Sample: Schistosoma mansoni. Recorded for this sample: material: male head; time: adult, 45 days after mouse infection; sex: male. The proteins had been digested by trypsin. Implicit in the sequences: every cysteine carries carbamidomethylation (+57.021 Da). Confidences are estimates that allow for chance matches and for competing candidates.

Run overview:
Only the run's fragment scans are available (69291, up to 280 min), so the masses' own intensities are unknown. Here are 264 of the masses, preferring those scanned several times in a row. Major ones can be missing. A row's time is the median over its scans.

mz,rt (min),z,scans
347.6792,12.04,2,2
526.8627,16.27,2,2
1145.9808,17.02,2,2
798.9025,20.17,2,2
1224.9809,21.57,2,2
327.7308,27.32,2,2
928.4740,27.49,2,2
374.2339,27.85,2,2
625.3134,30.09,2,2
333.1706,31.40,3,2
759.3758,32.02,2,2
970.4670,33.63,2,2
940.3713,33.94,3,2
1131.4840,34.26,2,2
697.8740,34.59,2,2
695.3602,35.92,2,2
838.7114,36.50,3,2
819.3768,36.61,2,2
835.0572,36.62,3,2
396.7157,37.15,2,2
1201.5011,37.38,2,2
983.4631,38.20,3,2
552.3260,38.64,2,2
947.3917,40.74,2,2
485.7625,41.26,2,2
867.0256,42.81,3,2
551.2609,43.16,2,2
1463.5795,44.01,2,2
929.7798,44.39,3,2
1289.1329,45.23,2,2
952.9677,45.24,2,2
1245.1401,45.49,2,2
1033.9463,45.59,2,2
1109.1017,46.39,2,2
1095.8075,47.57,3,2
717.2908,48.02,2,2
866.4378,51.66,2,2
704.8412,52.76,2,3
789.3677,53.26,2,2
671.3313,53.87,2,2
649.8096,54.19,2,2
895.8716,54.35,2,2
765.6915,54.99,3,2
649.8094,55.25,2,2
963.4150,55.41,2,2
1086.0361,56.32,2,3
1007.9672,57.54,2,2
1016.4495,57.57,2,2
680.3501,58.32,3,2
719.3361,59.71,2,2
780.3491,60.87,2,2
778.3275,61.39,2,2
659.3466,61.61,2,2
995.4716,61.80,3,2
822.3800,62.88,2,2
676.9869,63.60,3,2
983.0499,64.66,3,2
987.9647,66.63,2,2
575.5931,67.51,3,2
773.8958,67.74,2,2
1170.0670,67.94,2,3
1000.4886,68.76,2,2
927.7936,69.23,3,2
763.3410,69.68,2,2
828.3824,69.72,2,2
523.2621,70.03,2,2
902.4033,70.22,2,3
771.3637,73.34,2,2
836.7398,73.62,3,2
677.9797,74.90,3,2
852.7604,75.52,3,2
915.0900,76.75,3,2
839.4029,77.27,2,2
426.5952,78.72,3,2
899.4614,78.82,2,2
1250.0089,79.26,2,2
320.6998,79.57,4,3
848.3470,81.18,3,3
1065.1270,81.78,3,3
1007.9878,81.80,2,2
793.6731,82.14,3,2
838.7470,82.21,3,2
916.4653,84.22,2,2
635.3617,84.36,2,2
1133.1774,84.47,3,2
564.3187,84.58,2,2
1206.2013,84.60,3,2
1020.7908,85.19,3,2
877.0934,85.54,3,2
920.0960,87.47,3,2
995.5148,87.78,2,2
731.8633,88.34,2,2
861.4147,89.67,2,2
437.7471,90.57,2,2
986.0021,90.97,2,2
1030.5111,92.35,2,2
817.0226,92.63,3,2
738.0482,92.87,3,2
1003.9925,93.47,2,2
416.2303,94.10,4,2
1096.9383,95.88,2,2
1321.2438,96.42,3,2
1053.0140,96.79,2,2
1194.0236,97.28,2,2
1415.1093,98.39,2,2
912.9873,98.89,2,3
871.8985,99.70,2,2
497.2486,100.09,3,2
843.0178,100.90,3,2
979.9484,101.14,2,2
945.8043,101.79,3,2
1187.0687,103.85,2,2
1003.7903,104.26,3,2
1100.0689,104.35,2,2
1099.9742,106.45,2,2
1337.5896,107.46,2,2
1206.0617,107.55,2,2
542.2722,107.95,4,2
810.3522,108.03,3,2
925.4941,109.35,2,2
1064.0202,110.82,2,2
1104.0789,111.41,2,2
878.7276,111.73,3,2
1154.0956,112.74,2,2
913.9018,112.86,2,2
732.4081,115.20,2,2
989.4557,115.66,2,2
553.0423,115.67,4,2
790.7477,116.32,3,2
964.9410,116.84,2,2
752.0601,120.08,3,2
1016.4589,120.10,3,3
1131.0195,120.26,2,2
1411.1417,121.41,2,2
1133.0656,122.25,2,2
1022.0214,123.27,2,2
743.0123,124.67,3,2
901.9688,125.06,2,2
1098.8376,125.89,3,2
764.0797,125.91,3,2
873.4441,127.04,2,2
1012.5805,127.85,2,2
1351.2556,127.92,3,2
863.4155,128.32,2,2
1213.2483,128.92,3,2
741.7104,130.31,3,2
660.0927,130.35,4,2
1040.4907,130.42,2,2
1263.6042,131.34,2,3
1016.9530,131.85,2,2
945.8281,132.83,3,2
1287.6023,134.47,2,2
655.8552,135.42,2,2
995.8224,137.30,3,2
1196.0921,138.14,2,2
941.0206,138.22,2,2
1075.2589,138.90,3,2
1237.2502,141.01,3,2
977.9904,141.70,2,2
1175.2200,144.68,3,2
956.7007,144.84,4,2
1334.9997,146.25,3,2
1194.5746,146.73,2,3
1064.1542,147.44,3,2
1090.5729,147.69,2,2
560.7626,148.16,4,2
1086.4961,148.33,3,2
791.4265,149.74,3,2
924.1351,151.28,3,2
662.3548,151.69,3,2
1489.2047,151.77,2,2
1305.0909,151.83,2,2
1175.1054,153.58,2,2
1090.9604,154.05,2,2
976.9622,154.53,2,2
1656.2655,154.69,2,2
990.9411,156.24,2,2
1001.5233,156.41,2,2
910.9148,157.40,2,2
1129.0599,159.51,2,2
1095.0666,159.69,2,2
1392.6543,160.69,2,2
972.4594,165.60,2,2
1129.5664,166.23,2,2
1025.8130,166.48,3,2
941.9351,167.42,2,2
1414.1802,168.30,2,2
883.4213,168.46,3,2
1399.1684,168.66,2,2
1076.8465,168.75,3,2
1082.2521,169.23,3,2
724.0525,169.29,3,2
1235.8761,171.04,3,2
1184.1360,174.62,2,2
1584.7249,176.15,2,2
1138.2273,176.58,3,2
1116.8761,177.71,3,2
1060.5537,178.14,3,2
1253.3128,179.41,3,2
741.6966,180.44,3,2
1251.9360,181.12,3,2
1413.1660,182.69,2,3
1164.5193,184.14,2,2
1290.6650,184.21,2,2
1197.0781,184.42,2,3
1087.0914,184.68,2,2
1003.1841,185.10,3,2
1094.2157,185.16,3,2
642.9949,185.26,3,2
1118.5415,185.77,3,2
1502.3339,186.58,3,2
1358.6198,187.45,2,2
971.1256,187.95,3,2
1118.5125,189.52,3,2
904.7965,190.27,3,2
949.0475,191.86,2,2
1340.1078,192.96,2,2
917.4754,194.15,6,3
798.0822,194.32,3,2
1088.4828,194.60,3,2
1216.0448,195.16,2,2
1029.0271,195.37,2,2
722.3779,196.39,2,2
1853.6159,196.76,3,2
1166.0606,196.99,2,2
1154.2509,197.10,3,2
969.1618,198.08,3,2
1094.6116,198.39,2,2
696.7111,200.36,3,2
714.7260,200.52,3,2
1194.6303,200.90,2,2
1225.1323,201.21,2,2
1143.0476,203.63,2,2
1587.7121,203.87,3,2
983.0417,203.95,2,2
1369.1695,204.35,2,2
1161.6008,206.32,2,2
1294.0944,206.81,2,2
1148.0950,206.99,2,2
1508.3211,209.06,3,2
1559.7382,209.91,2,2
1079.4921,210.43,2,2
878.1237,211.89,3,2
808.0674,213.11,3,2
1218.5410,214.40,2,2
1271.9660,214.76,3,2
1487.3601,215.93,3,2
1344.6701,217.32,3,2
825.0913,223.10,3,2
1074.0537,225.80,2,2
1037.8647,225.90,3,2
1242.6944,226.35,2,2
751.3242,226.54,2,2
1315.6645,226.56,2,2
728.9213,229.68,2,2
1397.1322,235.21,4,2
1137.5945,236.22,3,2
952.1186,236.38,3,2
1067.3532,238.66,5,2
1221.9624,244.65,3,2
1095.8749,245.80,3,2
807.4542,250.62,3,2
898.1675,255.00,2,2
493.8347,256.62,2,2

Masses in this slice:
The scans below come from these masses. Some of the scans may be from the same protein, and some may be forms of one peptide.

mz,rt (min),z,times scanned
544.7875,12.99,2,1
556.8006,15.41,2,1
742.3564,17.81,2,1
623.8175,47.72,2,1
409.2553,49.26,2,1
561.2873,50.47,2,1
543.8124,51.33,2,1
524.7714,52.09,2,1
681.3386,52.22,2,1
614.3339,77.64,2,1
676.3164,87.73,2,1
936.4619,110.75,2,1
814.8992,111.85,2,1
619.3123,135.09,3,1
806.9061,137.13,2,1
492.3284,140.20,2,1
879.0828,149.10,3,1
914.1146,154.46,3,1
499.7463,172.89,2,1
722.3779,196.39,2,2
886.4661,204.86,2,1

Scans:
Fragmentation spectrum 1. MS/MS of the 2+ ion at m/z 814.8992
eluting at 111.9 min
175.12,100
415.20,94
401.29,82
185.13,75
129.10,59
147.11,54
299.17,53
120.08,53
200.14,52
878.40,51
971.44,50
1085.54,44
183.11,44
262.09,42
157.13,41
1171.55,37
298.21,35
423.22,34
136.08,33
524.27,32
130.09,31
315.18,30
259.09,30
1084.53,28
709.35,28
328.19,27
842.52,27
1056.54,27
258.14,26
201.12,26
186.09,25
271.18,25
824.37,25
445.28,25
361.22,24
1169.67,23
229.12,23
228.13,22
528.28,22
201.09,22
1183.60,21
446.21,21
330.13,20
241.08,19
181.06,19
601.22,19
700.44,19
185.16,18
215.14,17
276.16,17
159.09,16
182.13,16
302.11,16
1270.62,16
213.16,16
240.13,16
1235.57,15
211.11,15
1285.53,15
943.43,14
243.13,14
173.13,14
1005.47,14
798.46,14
Peaks accounted for: y1 at 147.11 | y2 at 276.16 | y3 at 423.22 | y4 at 524.27 | y6 at 709.35 | y7 at 824.37 | y8 at 971.44 | y9 at 1084.53 | y10 at 1183.60 | b2 at 185.13 | b3 at 299.17 | b4 at 446.21 | y1-H2O at 129.10 | y1-NH3 at 130.09 | y2-H2O at 258.14 | a2 at 157.13 | a3 at 271.18 | imm. F at 120.08
First choice: LANM[Oxidation]VLFDNATFEK, 99%
Protein: 40S ribosomal protein S25 (A0A5K4EZD9)

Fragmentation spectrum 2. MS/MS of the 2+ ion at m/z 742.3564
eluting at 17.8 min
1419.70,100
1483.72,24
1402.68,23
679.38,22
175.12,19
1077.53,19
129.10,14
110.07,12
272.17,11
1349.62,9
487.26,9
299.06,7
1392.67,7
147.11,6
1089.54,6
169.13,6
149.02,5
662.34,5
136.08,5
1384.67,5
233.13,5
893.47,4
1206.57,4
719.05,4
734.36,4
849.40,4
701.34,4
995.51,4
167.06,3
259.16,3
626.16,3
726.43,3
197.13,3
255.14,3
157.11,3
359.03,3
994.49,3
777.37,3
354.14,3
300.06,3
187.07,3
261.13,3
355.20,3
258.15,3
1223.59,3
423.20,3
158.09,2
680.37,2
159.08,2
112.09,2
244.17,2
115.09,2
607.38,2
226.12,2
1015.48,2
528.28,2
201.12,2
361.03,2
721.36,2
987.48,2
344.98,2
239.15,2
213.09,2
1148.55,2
Peaks accounted for: y1 at 175.12 | y2 at 272.17 | y5 at 679.38 | y7 at 893.47 | y10 at 1223.59 | b2 at 261.13 | y1-H2O at 157.11 | y1-NH3 at 158.09 | y2-NH3 at 255.14 | y5-NH3 at 662.34 | y6-NH3 at 777.37 | y10-NH3 at 1206.57 | b2-CH4SO at 197.13 | b10-CH4SO at 1148.55 | a2 at 233.13 | parent at 1483.72 | imm. H at 110.07 | imm. R-NH3 at 112.09
First choice: M[Oxidation]LSNEVDNHRPR, 90%
Protein: Spectrin beta chain (A0A3Q0KNV9)

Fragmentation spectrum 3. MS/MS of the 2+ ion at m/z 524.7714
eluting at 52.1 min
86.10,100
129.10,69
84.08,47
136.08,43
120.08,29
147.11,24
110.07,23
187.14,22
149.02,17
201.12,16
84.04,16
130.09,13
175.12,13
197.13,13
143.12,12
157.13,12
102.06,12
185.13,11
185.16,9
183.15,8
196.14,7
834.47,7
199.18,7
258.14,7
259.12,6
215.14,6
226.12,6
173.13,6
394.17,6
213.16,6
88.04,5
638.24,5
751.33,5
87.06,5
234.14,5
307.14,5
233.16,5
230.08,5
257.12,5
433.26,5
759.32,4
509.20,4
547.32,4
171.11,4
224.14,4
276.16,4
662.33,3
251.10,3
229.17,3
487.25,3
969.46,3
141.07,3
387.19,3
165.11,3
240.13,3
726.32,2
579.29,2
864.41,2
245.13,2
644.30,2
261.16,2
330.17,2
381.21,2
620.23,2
Peaks accounted for: y1 at 147.11 | y2 at 307.14 | y3 at 394.17 | y4 at 509.20 | y5 at 638.24 | y6 at 751.33 | y7 at 864.41 | b2 at 185.13 | y1-H2O at 129.10 | y1-NH3 at 130.09 | y5-H2O at 620.23 | a2 at 157.13 | imm. E-H2O at 84.04 | imm. K-NH3 at 84.08 | imm. L/I at 86.10 | imm. D at 88.04 | imm. E at 102.06
First choice: LALIEDSCK, 99%
Protein: Spectrin beta chain (A0A3Q0KNV9)

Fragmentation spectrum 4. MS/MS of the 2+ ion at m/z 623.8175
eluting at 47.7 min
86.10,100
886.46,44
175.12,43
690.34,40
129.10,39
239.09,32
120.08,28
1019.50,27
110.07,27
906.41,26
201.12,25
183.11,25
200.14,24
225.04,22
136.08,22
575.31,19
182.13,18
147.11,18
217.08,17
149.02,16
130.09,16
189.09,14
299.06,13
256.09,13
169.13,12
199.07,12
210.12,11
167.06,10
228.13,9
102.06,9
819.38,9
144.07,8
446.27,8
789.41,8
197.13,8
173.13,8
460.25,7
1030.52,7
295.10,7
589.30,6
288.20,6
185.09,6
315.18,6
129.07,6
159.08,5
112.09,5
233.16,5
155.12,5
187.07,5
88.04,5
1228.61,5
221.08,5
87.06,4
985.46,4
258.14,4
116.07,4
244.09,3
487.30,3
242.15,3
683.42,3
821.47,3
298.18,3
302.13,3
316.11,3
Peaks accounted for: y1 at 175.12 | y2 at 288.20 | y4 at 446.27 | y5 at 575.31 | y6 at 690.34 | y7 at 819.38 | y8 at 906.41 | y9 at 1019.50 | b2 at 228.13 | b2-H2O at 210.12 | a2 at 200.14 | imm. L/I at 86.10 | imm. D at 88.04 | imm. E at 102.06 | imm. R-NH3 at 112.09
First choice: QVLSEDEGTLR, 99%
Protein: Rhomboid-like protein (A0A3Q0KD37)
Further peaks fit a co-eluting peptide: DTGSPVTEAVDR, 2+, precursor 623.80. Ions: b2 at 217.08 | y4 at 460.25 | y7 at 789.41 | y8 at 886.46 | y10 at 1030.52

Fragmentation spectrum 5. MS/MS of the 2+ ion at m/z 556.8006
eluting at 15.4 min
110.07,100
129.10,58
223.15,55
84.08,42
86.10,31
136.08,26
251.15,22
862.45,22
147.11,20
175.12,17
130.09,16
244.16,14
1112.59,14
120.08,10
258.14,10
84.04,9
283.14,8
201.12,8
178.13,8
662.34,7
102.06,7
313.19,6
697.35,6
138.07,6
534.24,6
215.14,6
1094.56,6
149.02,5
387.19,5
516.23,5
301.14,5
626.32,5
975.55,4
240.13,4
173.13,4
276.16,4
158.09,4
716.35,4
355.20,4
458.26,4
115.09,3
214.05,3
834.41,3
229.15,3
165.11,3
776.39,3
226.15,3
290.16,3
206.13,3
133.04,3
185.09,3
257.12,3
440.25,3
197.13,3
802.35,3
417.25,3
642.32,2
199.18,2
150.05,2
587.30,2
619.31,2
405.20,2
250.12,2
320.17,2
Peaks accounted for: y1 at 147.11 | y2 at 276.16 | y3 at 405.20 | y4 at 534.24 | y5 at 662.34 | y7 at 862.45 | y8 at 975.55 | b2 at 251.15 | y1-H2O at 129.10 | y1-NH3 at 130.09 | y2-H2O at 258.14 | y3-H2O at 387.19 | y4-H2O at 516.23 | b3-H2O at 320.17 | a2 at 223.15 | parent at 1112.59 | internal IS-CO at 173.13 | internal IS at 201.12 | internal SLKE at 458.26 | imm. E-H2O at 84.04 | imm. K-NH3 at 84.08 | imm. L/I at 86.10 | imm. E at 102.06 | imm. H at 110.07
First choice: HISLKEEEK, 99%
Protein: Putative troponin I (G4VJ45)

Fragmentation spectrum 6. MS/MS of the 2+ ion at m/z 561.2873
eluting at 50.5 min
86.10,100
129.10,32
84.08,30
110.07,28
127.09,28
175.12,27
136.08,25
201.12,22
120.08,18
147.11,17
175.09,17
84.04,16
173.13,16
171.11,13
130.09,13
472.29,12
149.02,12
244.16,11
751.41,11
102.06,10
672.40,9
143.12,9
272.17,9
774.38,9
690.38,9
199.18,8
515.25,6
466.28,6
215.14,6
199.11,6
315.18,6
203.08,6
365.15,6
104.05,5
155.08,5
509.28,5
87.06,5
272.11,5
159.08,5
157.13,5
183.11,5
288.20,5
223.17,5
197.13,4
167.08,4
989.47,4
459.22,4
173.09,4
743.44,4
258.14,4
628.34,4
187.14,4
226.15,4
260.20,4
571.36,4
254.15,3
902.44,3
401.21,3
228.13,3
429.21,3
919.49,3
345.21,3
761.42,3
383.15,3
Peaks accounted for: y1 at 147.11 | y2 at 244.16 | y3 at 345.21 | y6 at 690.38 | y7 at 761.42 | y9 at 919.49 | b2 at 203.08 | y1-H2O at 129.10 | y1-NH3 at 130.09 | y2-H2O at 226.15 | b3-H2O at 272.11 | a2 at 175.09 | imm. K-NH3 at 84.08 | imm. M at 104.05 | imm. F at 120.08
First choice: AMSAAPTFTPK, 99%
Protein: Putative troponin I (G4VJ45)

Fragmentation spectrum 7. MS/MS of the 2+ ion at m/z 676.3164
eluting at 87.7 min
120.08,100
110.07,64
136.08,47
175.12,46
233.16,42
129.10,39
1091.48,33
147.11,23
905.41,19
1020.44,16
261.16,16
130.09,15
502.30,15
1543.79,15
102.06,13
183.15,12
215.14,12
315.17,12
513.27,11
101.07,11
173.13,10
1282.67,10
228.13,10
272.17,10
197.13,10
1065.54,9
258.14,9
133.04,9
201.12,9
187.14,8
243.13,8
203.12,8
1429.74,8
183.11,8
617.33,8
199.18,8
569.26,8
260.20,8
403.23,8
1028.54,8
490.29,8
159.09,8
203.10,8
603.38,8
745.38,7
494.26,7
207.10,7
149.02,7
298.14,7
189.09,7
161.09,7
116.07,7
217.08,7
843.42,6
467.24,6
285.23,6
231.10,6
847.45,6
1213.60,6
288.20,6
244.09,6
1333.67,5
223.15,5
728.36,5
Peaks accounted for: y1 at 175.12 | y3 at 403.23 | y4 at 502.30 | y5 at 617.33 | y6 at 745.38 | y7 at 905.41 | y8 at 1020.44 | y9 at 1091.48 | b2 at 261.16 | y6-NH3 at 728.36 | a2 at 233.16 | imm. Q at 101.07 | imm. F at 120.08 | imm. C(cam) at 133.04
First choice: FLADCQDVLDR, 99%
Protein: Spectrin beta chain (A0A3Q0KNV9)

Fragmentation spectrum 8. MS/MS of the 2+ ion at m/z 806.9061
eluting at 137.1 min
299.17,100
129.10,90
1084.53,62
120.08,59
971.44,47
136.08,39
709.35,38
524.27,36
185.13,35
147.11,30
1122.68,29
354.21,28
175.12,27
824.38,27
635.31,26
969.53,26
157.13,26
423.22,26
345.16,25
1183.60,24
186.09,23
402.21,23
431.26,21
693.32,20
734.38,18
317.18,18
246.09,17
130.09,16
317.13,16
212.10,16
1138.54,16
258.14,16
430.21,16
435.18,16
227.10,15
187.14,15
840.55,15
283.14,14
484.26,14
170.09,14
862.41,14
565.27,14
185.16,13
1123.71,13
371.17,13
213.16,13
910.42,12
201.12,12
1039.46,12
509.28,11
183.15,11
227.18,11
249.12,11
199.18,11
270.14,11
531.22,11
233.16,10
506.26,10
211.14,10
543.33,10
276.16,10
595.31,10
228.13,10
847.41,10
Relative to scan 1, the neutral mass is about 15.99 Da lighter. Recurring here: scan 1's y2, y3, y4, y6, y7, y8, y9 and y10. Moved by the same mass: that scan's b4 to 430.21.
Peaks accounted for: y1 at 147.11 | y2 at 276.16 | y3 at 423.22 | y4 at 524.27 | y5 at 595.31 | y6 at 709.35 | y7 at 824.38 | y8 at 971.44 | y9 at 1084.53 | y10 at 1183.60 | b2 at 185.13 | b3 at 299.17 | b4 at 430.21 | y1-H2O at 129.10 | y1-NH3 at 130.09 | y2-H2O at 258.14 | y4-H2O at 506.26 | a2 at 157.13 | internal VL-CO at 185.16 | internal AN at 186.09 | internal VL at 213.16 | internal NM at 246.09 | internal TF at 249.12 | internal ANM at 317.13 | internal NMV at 345.16 | imm. F at 120.08
First choice: LANMVLFDNATFEK, 99%
Protein: 40S ribosomal protein S25 (A0A5K4EZD9)

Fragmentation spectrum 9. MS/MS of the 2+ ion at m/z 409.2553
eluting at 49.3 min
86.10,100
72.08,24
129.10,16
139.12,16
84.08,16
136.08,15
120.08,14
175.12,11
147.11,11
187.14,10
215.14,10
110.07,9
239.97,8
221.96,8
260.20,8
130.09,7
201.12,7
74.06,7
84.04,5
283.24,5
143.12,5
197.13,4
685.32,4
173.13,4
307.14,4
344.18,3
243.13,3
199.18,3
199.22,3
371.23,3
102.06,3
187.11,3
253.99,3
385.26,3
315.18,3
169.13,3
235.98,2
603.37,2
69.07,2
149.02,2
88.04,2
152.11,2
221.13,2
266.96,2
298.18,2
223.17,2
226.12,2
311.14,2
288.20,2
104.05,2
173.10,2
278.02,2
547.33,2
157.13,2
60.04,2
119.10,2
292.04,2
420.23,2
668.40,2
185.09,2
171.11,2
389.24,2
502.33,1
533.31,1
Peaks accounted for: y1 at 147.11 | y2 at 260.20 | y3 at 389.24 | y4 at 502.33 | y5 at 603.37 | b2 at 215.14 | y1-H2O at 129.10 | y1-NH3 at 130.09 | y3-H2O at 371.23 | b2-H2O at 197.13 | b3-H2O at 298.18 | a2 at 187.14 | internal TLE at 344.18 | imm. T at 74.06 | imm. E-H2O at 84.04 | imm. K-NH3 at 84.08 | imm. L/I at 86.10 | imm. E at 102.06
First choice: LTTLELK, 99%
Protein: Spectrin beta chain (A0A3Q0KNV9)

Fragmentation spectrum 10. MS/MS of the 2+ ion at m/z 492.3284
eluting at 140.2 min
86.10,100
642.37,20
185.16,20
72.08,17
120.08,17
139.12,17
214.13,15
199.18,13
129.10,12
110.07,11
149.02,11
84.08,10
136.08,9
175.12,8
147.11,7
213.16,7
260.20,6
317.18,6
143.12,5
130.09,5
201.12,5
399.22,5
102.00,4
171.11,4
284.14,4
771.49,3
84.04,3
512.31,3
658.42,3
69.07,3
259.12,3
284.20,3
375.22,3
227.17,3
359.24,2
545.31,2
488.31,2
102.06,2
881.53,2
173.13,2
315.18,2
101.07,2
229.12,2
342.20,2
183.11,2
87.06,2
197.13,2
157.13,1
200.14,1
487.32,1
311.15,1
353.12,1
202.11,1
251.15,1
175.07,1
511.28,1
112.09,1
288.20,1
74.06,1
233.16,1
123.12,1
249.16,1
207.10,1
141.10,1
Peaks accounted for: y1 at 147.11 | y2 at 260.20 | y3 at 375.22 | y4 at 488.31 | y6 at 658.42 | y7 at 771.49 | b2 at 213.16 | y1-H2O at 129.10 | y1-NH3 at 130.09 | a2 at 185.16 | internal LG-CO at 143.12 | internal LG at 171.11 | internal IL-CO at 199.18 | internal LD-CO at 201.12 | internal IL at 227.17 | internal LD at 229.12 | internal LGI at 284.20 | internal ILD at 342.20 | internal GILD at 399.22 | imm. V at 72.08 | imm. K-NH3 at 84.08 | imm. L/I at 86.10
First choice: IVLGILDIK, 99%
Protein: Putative kunitz-type protease inhibitor (A0A5K4F6V0)

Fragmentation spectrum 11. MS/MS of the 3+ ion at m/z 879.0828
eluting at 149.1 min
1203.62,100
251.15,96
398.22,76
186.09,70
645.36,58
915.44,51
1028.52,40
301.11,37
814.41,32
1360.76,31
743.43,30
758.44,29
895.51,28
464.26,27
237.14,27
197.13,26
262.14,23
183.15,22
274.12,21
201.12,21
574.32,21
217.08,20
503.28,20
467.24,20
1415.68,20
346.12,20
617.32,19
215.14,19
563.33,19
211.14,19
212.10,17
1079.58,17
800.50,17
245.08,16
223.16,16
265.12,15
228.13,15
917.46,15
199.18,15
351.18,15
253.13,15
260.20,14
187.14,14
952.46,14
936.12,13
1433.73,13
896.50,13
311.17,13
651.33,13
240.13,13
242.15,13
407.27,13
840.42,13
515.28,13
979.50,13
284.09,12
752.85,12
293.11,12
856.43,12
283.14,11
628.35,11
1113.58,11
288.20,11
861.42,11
Peaks accounted for: y2 at 260.20 | y3 at 407.27 | y5 at 651.33 | y6 at 814.41 | y7 at 915.44 | y8 at 1028.52 | b2 at 237.14 | b3 at 351.18 | b4 at 464.26 | b5 at 563.33
First choice: VHNLVDSADEDGNQLITYDEFLK, 90%
Protein: Rhomboid-like protein (A0A3Q0KD37)

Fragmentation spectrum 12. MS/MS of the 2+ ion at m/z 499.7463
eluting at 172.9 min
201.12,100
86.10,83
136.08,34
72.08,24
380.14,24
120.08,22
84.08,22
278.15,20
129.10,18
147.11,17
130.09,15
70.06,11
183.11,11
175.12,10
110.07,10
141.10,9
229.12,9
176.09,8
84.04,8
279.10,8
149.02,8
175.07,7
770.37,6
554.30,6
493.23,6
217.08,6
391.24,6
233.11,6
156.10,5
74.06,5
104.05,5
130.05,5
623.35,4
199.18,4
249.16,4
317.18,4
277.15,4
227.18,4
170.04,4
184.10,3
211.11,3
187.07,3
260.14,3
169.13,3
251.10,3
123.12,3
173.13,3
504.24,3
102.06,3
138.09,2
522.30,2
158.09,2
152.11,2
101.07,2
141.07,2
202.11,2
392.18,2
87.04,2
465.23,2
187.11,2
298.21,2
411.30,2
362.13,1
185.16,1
Peaks accounted for: -
First choice: not identified

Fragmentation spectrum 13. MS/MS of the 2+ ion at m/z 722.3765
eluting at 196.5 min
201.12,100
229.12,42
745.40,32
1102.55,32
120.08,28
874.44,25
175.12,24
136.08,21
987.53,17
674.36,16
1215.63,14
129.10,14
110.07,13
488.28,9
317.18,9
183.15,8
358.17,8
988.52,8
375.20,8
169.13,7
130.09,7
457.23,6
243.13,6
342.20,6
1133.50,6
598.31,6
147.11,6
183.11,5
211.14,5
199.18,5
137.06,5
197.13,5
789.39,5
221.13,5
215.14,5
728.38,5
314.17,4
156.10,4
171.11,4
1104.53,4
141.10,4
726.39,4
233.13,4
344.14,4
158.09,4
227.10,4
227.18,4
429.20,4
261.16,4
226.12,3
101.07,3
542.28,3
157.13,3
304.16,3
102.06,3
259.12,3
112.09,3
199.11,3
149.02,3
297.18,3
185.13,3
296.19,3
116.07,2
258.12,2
Peaks accounted for: y1 at 175.12 | y2 at 304.16 | y3 at 375.20 | y4 at 488.28 | y5 at 674.36 | y6 at 745.40 | y7 at 874.44 | y8 at 987.53 | y9 at 1102.55 | y10 at 1215.63 | b2 at 229.12 | b3 at 342.20 | b4 at 457.23 | y1-NH3 at 158.09 | y6-NH3 at 728.38 | a2 at 201.12 | internal IA-CO at 157.13 | internal IA at 185.13 | internal IL-CO at 199.18 | internal LE-CO at 215.14 | internal IL at 227.18 | internal LE at 243.13 | internal AW at 258.12 | internal LEA at 314.17 | internal DLEA at 429.20 | imm. E at 102.06 | imm. R-NH3 at 112.09
First choice: DILDLEAWIAER, 99%
Protein: Spectrin beta chain (A0A3Q0KNV9)

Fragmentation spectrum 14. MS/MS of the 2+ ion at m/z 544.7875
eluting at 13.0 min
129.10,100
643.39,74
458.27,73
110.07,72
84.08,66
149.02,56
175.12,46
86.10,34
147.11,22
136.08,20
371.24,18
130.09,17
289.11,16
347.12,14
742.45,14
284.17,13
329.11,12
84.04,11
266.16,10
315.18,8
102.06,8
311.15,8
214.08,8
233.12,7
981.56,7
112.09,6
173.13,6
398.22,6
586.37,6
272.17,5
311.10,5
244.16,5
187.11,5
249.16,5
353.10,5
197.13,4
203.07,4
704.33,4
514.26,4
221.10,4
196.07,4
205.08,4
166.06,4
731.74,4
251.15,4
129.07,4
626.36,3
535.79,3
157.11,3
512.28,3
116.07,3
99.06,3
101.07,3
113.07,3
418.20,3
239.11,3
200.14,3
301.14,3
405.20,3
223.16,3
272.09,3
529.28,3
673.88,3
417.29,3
Peaks accounted for: y1 at 175.12 | y4 at 458.27 | y5 at 586.37 | y6 at 643.39 | y7 at 742.45 | b4 at 347.12 | y1-H2O at 157.11 | y6-NH3 at 626.36 | b3-H2O at 214.08 | b4-H2O at 329.11 | imm. K-NH3 at 84.08 | imm. R-NH3 at 112.09
First choice: GSSDVGKPVSR, 99%
Protein: Spectrin beta chain (A0A3Q0KNV9)

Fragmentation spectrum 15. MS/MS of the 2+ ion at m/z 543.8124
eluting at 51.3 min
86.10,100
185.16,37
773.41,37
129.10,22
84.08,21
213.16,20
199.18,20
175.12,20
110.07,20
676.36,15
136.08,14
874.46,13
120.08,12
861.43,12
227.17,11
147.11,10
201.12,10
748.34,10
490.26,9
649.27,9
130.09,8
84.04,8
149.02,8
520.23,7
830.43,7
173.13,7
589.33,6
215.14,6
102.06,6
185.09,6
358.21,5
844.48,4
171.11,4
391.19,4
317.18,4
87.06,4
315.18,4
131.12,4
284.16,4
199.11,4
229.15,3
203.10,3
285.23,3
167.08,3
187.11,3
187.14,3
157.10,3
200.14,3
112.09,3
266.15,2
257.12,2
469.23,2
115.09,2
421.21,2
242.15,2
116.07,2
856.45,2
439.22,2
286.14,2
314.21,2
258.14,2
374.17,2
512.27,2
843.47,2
Peaks accounted for: y1 at 175.12 | y3 at 391.19 | y4 at 490.26 | y5 at 589.33 | y6 at 676.36 | y7 at 773.41 | y8 at 874.46 | b2 at 213.16 | b3 at 314.21 | y3-NH3 at 374.17 | y8-H2O at 856.45 | a2 at 185.16 | internal PS-CO at 157.10 | internal PS-H2O at 167.08 | internal TP-CO at 171.11 | internal PS at 185.09 | internal SV at 187.11 | internal IT-CO at 187.14 | internal TP at 199.11 | internal IT at 215.14 | internal PSV-H2O at 266.15 | internal PSV at 284.16 | imm. E-H2O at 84.04 | imm. L/I at 86.10 | imm. E at 102.06 | imm. R-NH3 at 112.09
First choice: VITPSVVSER, 99%
Protein: 40S ribosomal protein S25 (A0A5K4EZD9)

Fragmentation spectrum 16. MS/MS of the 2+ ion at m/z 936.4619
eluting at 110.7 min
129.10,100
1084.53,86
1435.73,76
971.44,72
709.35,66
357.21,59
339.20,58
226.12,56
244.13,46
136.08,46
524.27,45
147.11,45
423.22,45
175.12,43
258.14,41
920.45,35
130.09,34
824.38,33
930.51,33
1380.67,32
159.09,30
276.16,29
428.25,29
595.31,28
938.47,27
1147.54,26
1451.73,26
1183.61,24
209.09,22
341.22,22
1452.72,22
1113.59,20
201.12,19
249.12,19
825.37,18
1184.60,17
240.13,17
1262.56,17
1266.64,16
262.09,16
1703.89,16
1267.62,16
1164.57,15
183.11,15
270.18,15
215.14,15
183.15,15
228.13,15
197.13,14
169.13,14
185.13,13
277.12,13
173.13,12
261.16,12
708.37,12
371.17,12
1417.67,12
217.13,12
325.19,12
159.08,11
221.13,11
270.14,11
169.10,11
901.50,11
Relative to scan 1, this peptide measures about 243.13 Da heavier. Recurring here: scan 1's y2, y3, y4, y6, y7, y8, y9 and y10. Moved by the same mass: that scan's b2 to 428.25 (b4 here).
Peaks accounted for: y1 at 147.11 | y2 at 276.16 | y3 at 423.22 | y4 at 524.27 | y5 at 595.31 | y6 at 709.35 | y7 at 824.38 | y8 at 971.44 | y9 at 1084.53 | y10 at 1183.61 | b2 at 244.13 | b3 at 357.21 | b4 at 428.25 | b8 at 901.50 | y1-H2O at 129.10 | y1-NH3 at 130.09 | y2-H2O at 258.14 | y11-CH4SO at 1266.64 | y12-CH4SO at 1380.67 | b2-H2O at 226.12 | b3-H2O at 339.20 | internal LA at 185.13 | internal TF-CO at 221.13 | internal TF at 249.12 | internal LF at 261.16 | internal NM[Oxidation] at 262.09 | internal FE at 277.12
First choice: DKLANM[Oxidation]VLFDNATFEK, 99%
Protein: 40S ribosomal protein S25 (A0A5K4EZD9)

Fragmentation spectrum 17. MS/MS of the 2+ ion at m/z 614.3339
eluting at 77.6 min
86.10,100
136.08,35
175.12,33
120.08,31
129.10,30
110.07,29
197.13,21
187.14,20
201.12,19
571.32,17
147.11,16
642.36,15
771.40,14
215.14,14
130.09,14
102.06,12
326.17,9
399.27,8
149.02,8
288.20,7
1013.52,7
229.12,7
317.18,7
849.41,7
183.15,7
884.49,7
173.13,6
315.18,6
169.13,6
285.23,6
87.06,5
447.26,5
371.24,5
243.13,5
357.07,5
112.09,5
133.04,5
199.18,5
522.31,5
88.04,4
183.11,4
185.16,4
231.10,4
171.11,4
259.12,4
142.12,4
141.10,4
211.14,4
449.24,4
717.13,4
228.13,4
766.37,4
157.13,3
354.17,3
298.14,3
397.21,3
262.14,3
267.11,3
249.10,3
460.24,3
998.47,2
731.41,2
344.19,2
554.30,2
Peaks accounted for: y1 at 175.12 | y5 at 571.32 | y6 at 642.36 | y7 at 771.40 | y8 at 884.49 | y9 at 1013.52 | b2 at 215.14 | b3 at 344.19 | y5-NH3 at 554.30 | b2-H2O at 197.13 | b3-H2O at 326.17 | a2 at 187.14 | internal PL-CO at 183.15 | internal PL at 211.14 | internal TE at 231.10 | internal EL at 243.13 | internal EAP at 298.14 | internal PLAD at 397.21 | imm. L/I at 86.10 | imm. D at 88.04 | imm. E at 102.06 | imm. R-NH3 at 112.09
First choice: LTELEAPLADR, 99%
Protein: Spectrin beta chain (A0A3Q0KNV9)

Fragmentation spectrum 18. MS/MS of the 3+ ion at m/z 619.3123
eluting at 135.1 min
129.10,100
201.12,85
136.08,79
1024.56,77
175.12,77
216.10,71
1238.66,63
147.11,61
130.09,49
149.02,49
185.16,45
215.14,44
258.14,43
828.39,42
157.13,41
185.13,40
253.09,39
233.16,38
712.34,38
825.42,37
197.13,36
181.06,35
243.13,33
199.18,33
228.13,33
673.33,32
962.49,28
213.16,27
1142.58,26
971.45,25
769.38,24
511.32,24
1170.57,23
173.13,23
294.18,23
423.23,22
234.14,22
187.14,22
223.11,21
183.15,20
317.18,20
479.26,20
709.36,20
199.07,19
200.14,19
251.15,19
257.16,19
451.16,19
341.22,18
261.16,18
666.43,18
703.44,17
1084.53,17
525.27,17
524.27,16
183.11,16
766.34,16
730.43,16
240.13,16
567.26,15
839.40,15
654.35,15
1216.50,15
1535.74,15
Against scan 16, the neutral mass is about 15.99 Da lighter. The peaks in common include scan 16's y1, y3, y4, y6, y8 and y9.
Peaks accounted for: y1 at 147.11 | y3 at 423.23 | y4 at 524.27 | y6 at 709.36 | y8 at 971.45 | y9 at 1084.53 | b6 at 673.33 | y1-H2O at 129.10 | y1-NH3 at 130.09 | y2-H2O at 258.14 | b5-NH3 at 525.27
First choice: DKLANMVLFDNATFEK, 90%
Protein: 40S ribosomal protein S25 (A0A5K4EZD9)

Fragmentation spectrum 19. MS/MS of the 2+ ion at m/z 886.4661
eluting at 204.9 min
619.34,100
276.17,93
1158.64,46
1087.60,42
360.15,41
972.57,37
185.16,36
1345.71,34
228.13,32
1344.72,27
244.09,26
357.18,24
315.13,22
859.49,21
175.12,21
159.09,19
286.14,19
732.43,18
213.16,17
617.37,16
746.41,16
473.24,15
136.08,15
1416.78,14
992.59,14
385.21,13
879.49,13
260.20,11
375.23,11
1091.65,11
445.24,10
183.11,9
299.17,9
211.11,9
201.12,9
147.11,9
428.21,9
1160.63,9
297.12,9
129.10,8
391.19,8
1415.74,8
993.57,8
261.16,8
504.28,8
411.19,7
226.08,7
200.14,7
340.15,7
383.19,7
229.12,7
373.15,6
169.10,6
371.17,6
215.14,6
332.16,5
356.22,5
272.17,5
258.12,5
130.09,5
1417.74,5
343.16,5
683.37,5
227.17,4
Peaks accounted for: y1 at 175.12 | y2 at 276.17 | y3 at 391.19 | y4 at 504.28 | y5 at 617.37 | y6 at 746.41 | y7 at 859.49 | y8 at 972.57 | y9 at 1087.60 | y10 at 1158.64 | y11 at 1344.72 | y12 at 1415.74 | b2 at 228.13 | b3 at 357.18 | b4 at 428.21 | b2-NH3 at 211.11 | b3-NH3 at 340.15 | b4-NH3 at 411.19 | a2 at 200.14 | internal DL-CO at 201.12 | internal NE-H2O at 226.08 | internal LL at 227.17 | internal DL at 229.12 | internal NE at 244.09 | internal AW at 258.12 | internal NEA-H2O at 297.12 | internal NEA at 315.13 | internal LLE at 356.22 | internal WAD at 373.15 | imm. W at 159.09 | y11 isotope at 1345.71
First choice: INEAWADLLELIDTR, 99%
Protein: Spectrin beta chain (A0A3Q0KNV9)

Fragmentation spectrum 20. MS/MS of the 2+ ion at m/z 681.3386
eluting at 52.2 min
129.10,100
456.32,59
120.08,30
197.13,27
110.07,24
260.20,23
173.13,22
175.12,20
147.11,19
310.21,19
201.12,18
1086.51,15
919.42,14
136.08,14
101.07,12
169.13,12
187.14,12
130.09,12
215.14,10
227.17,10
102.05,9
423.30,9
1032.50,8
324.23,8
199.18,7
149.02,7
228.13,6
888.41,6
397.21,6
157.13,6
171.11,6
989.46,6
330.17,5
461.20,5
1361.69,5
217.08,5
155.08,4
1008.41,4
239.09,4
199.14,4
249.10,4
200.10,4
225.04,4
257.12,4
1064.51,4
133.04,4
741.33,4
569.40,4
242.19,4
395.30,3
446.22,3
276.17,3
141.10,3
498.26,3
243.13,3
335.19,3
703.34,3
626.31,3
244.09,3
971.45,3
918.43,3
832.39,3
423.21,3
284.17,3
Peaks accounted for: y1 at 147.11 | y3 at 335.19 | y4 at 498.26 | y5 at 626.31 | y6 at 741.33 | y7 at 888.41 | y8 at 989.46 | y9 at 1086.51 | b2 at 276.17 | y1-H2O at 129.10 | y1-NH3 at 130.09 | y8-H2O at 971.45 | imm. Q at 101.07 | imm. F at 120.08 | imm. Y at 136.08
First choice: FKPTFDQYSTK, 99%
Protein: Rhomboid-like protein (A0A3Q0KD37)

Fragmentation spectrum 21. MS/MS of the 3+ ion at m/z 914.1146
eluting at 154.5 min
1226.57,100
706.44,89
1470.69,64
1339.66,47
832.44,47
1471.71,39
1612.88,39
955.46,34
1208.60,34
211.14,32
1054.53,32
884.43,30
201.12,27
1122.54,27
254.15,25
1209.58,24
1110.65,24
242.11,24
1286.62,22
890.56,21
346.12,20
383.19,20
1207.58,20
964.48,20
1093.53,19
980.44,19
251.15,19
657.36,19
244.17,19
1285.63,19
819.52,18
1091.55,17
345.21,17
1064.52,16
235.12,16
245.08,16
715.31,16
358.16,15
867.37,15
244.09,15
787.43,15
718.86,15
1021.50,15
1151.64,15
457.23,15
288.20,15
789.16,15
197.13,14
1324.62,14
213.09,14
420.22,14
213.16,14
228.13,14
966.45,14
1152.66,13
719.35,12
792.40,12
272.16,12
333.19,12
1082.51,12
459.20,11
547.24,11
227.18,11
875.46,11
Peaks accounted for: y2 at 333.19 | y3 at 420.22 | y8 at 875.46 | y10 at 1091.55 | y12 at 1285.63 | y14 at 1470.69 | y15++ at 792.40 | y19++ at 1021.50 | b2 at 201.12 | b3 at 272.16 | b5 at 457.23 | y23-NH3++ at 1226.57 | b3-H2O at 254.15 | a3 at 244.17 | internal CNA at 346.12
First choice: ISAANELCNALIGQGHSEAAEIASWK, 90%
Protein: Spectrin beta chain (A0A3Q0KNV9)

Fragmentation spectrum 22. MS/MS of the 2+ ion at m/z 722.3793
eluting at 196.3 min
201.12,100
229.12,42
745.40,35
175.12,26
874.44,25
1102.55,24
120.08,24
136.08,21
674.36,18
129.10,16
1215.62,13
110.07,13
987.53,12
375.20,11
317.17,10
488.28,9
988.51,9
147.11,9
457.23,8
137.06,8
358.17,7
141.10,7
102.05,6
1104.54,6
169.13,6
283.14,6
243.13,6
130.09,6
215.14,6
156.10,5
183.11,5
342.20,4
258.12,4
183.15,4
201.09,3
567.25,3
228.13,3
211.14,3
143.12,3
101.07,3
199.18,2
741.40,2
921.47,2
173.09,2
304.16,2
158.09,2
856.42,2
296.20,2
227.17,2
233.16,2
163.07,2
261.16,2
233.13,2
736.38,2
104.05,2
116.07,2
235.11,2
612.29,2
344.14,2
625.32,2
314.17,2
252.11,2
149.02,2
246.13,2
Same precursor as scan 13 and at about the same time. The peaks in common include that scan's y3, y4, y5, y6, y7, y8, y9 and y10.
Peaks accounted for: y1 at 175.12 | y2 at 304.16 | y3 at 375.20 | y4 at 488.28 | y5 at 674.36 | y6 at 745.40 | y7 at 874.44 | y8 at 987.53 | y9 at 1102.55 | y10 at 1215.62 | b2 at 229.12 | b3 at 342.20 | b4 at 457.23 | y1-NH3 at 158.09 | y3-NH3 at 358.17 | y7-H2O at 856.42 | a2 at 201.12 | internal EA-CO at 173.09 | internal IL-CO at 199.18 | internal EA at 201.09 | internal LE-CO at 215.14 | internal IL at 227.17 | internal LE at 243.13 | internal AW at 258.12 | internal LEA at 314.17 | imm. E at 102.05
First choice: DILDLEAWIAER, 99%
Protein: Spectrin beta chain (A0A3Q0KNV9)

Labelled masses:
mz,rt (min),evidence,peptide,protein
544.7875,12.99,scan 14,GSSDVGKPVSR,Spectrin beta chain (A0A3Q0KNV9)
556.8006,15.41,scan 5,HISLKEEEK,Putative troponin I (G4VJ45)
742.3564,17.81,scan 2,M[Oxidation]LSNEVDNHRPR,Spectrin beta chain (A0A3Q0KNV9)
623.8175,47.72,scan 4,QVLSEDEGTLR,Rhomboid-like protein (A0A3Q0KD37)
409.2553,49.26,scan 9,LTTLELK,Spectrin beta chain (A0A3Q0KNV9)
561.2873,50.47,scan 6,AMSAAPTFTPK,Putative troponin I (G4VJ45)
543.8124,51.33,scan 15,VITPSVVSER,40S ribosomal protein S25 (A0A5K4EZD9)
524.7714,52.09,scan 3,LALIEDSCK,Spectrin beta chain (A0A3Q0KNV9)
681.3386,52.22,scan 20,FKPTFDQYSTK,Rhomboid-like protein (A0A3Q0KD37)
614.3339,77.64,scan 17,LTELEAPLADR,Spectrin beta chain (A0A3Q0KNV9)
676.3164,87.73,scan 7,FLADCQDVLDR,Spectrin beta chain (A0A3Q0KNV9)
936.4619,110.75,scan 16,DKLANM[Oxidation]VLFDNATFEK,40S ribosomal protein S25 (A0A5K4EZD9)
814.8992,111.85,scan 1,LANM[Oxidation]VLFDNATFEK,40S ribosomal protein S25 (A0A5K4EZD9)
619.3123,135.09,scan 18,DKLANMVLFDNATFEK,40S ribosomal protein S25 (A0A5K4EZD9)
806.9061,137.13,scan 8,LANMVLFDNATFEK,40S ribosomal protein S25 (A0A5K4EZD9)
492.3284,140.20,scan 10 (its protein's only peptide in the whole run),IVLGILDIK,Putative kunitz-type protease inhibitor (A0A5K4F6V0) (rests on one peptide)
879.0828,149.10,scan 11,VHNLVDSADEDGNQLITYDEFLK,Rhomboid-like protein (A0A3Q0KD37)
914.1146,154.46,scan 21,ISAANELCNALIGQGHSEAAEIASWK,Spectrin beta chain (A0A3Q0KNV9)
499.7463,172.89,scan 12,unassigned,-
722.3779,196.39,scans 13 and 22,DILDLEAWIAER,Spectrin beta chain (A0A3Q0KNV9)
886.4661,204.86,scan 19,INEAWADLLELIDTR,Spectrin beta chain (A0A3Q0KNV9)

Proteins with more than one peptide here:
- Scans 1, 8, 15, 16 and 18: 3 peptides of 40S ribosomal protein S25 (A0A5K4EZD9). These scans cover residues 40-55 and 65-74 of its 114 residues.
- Scans 2, 3, 7, 9, 13, 14, 17, 19, 21 and 22: 9 peptides of Spectrin beta chain (A0A3Q0KNV9). These scans cover residues 1477-1487, 1515-1523, 1540-1551, 1716-1727, 1765-1790, 1793-1807, 1820-1830, 2089-2095 and 2168-2178 of its 2340 residues.
- Scans 4, 11 and 20: 3 peptides of Rhomboid-like protein (A0A3Q0KD37). These scans cover residues 17-27 and 49-82 of its 397 residues.
- Scans 5 and 6: 2 peptides of Putative troponin I (G4VJ45). These scans cover residues 98-106 and 291-301 of its 337 residues.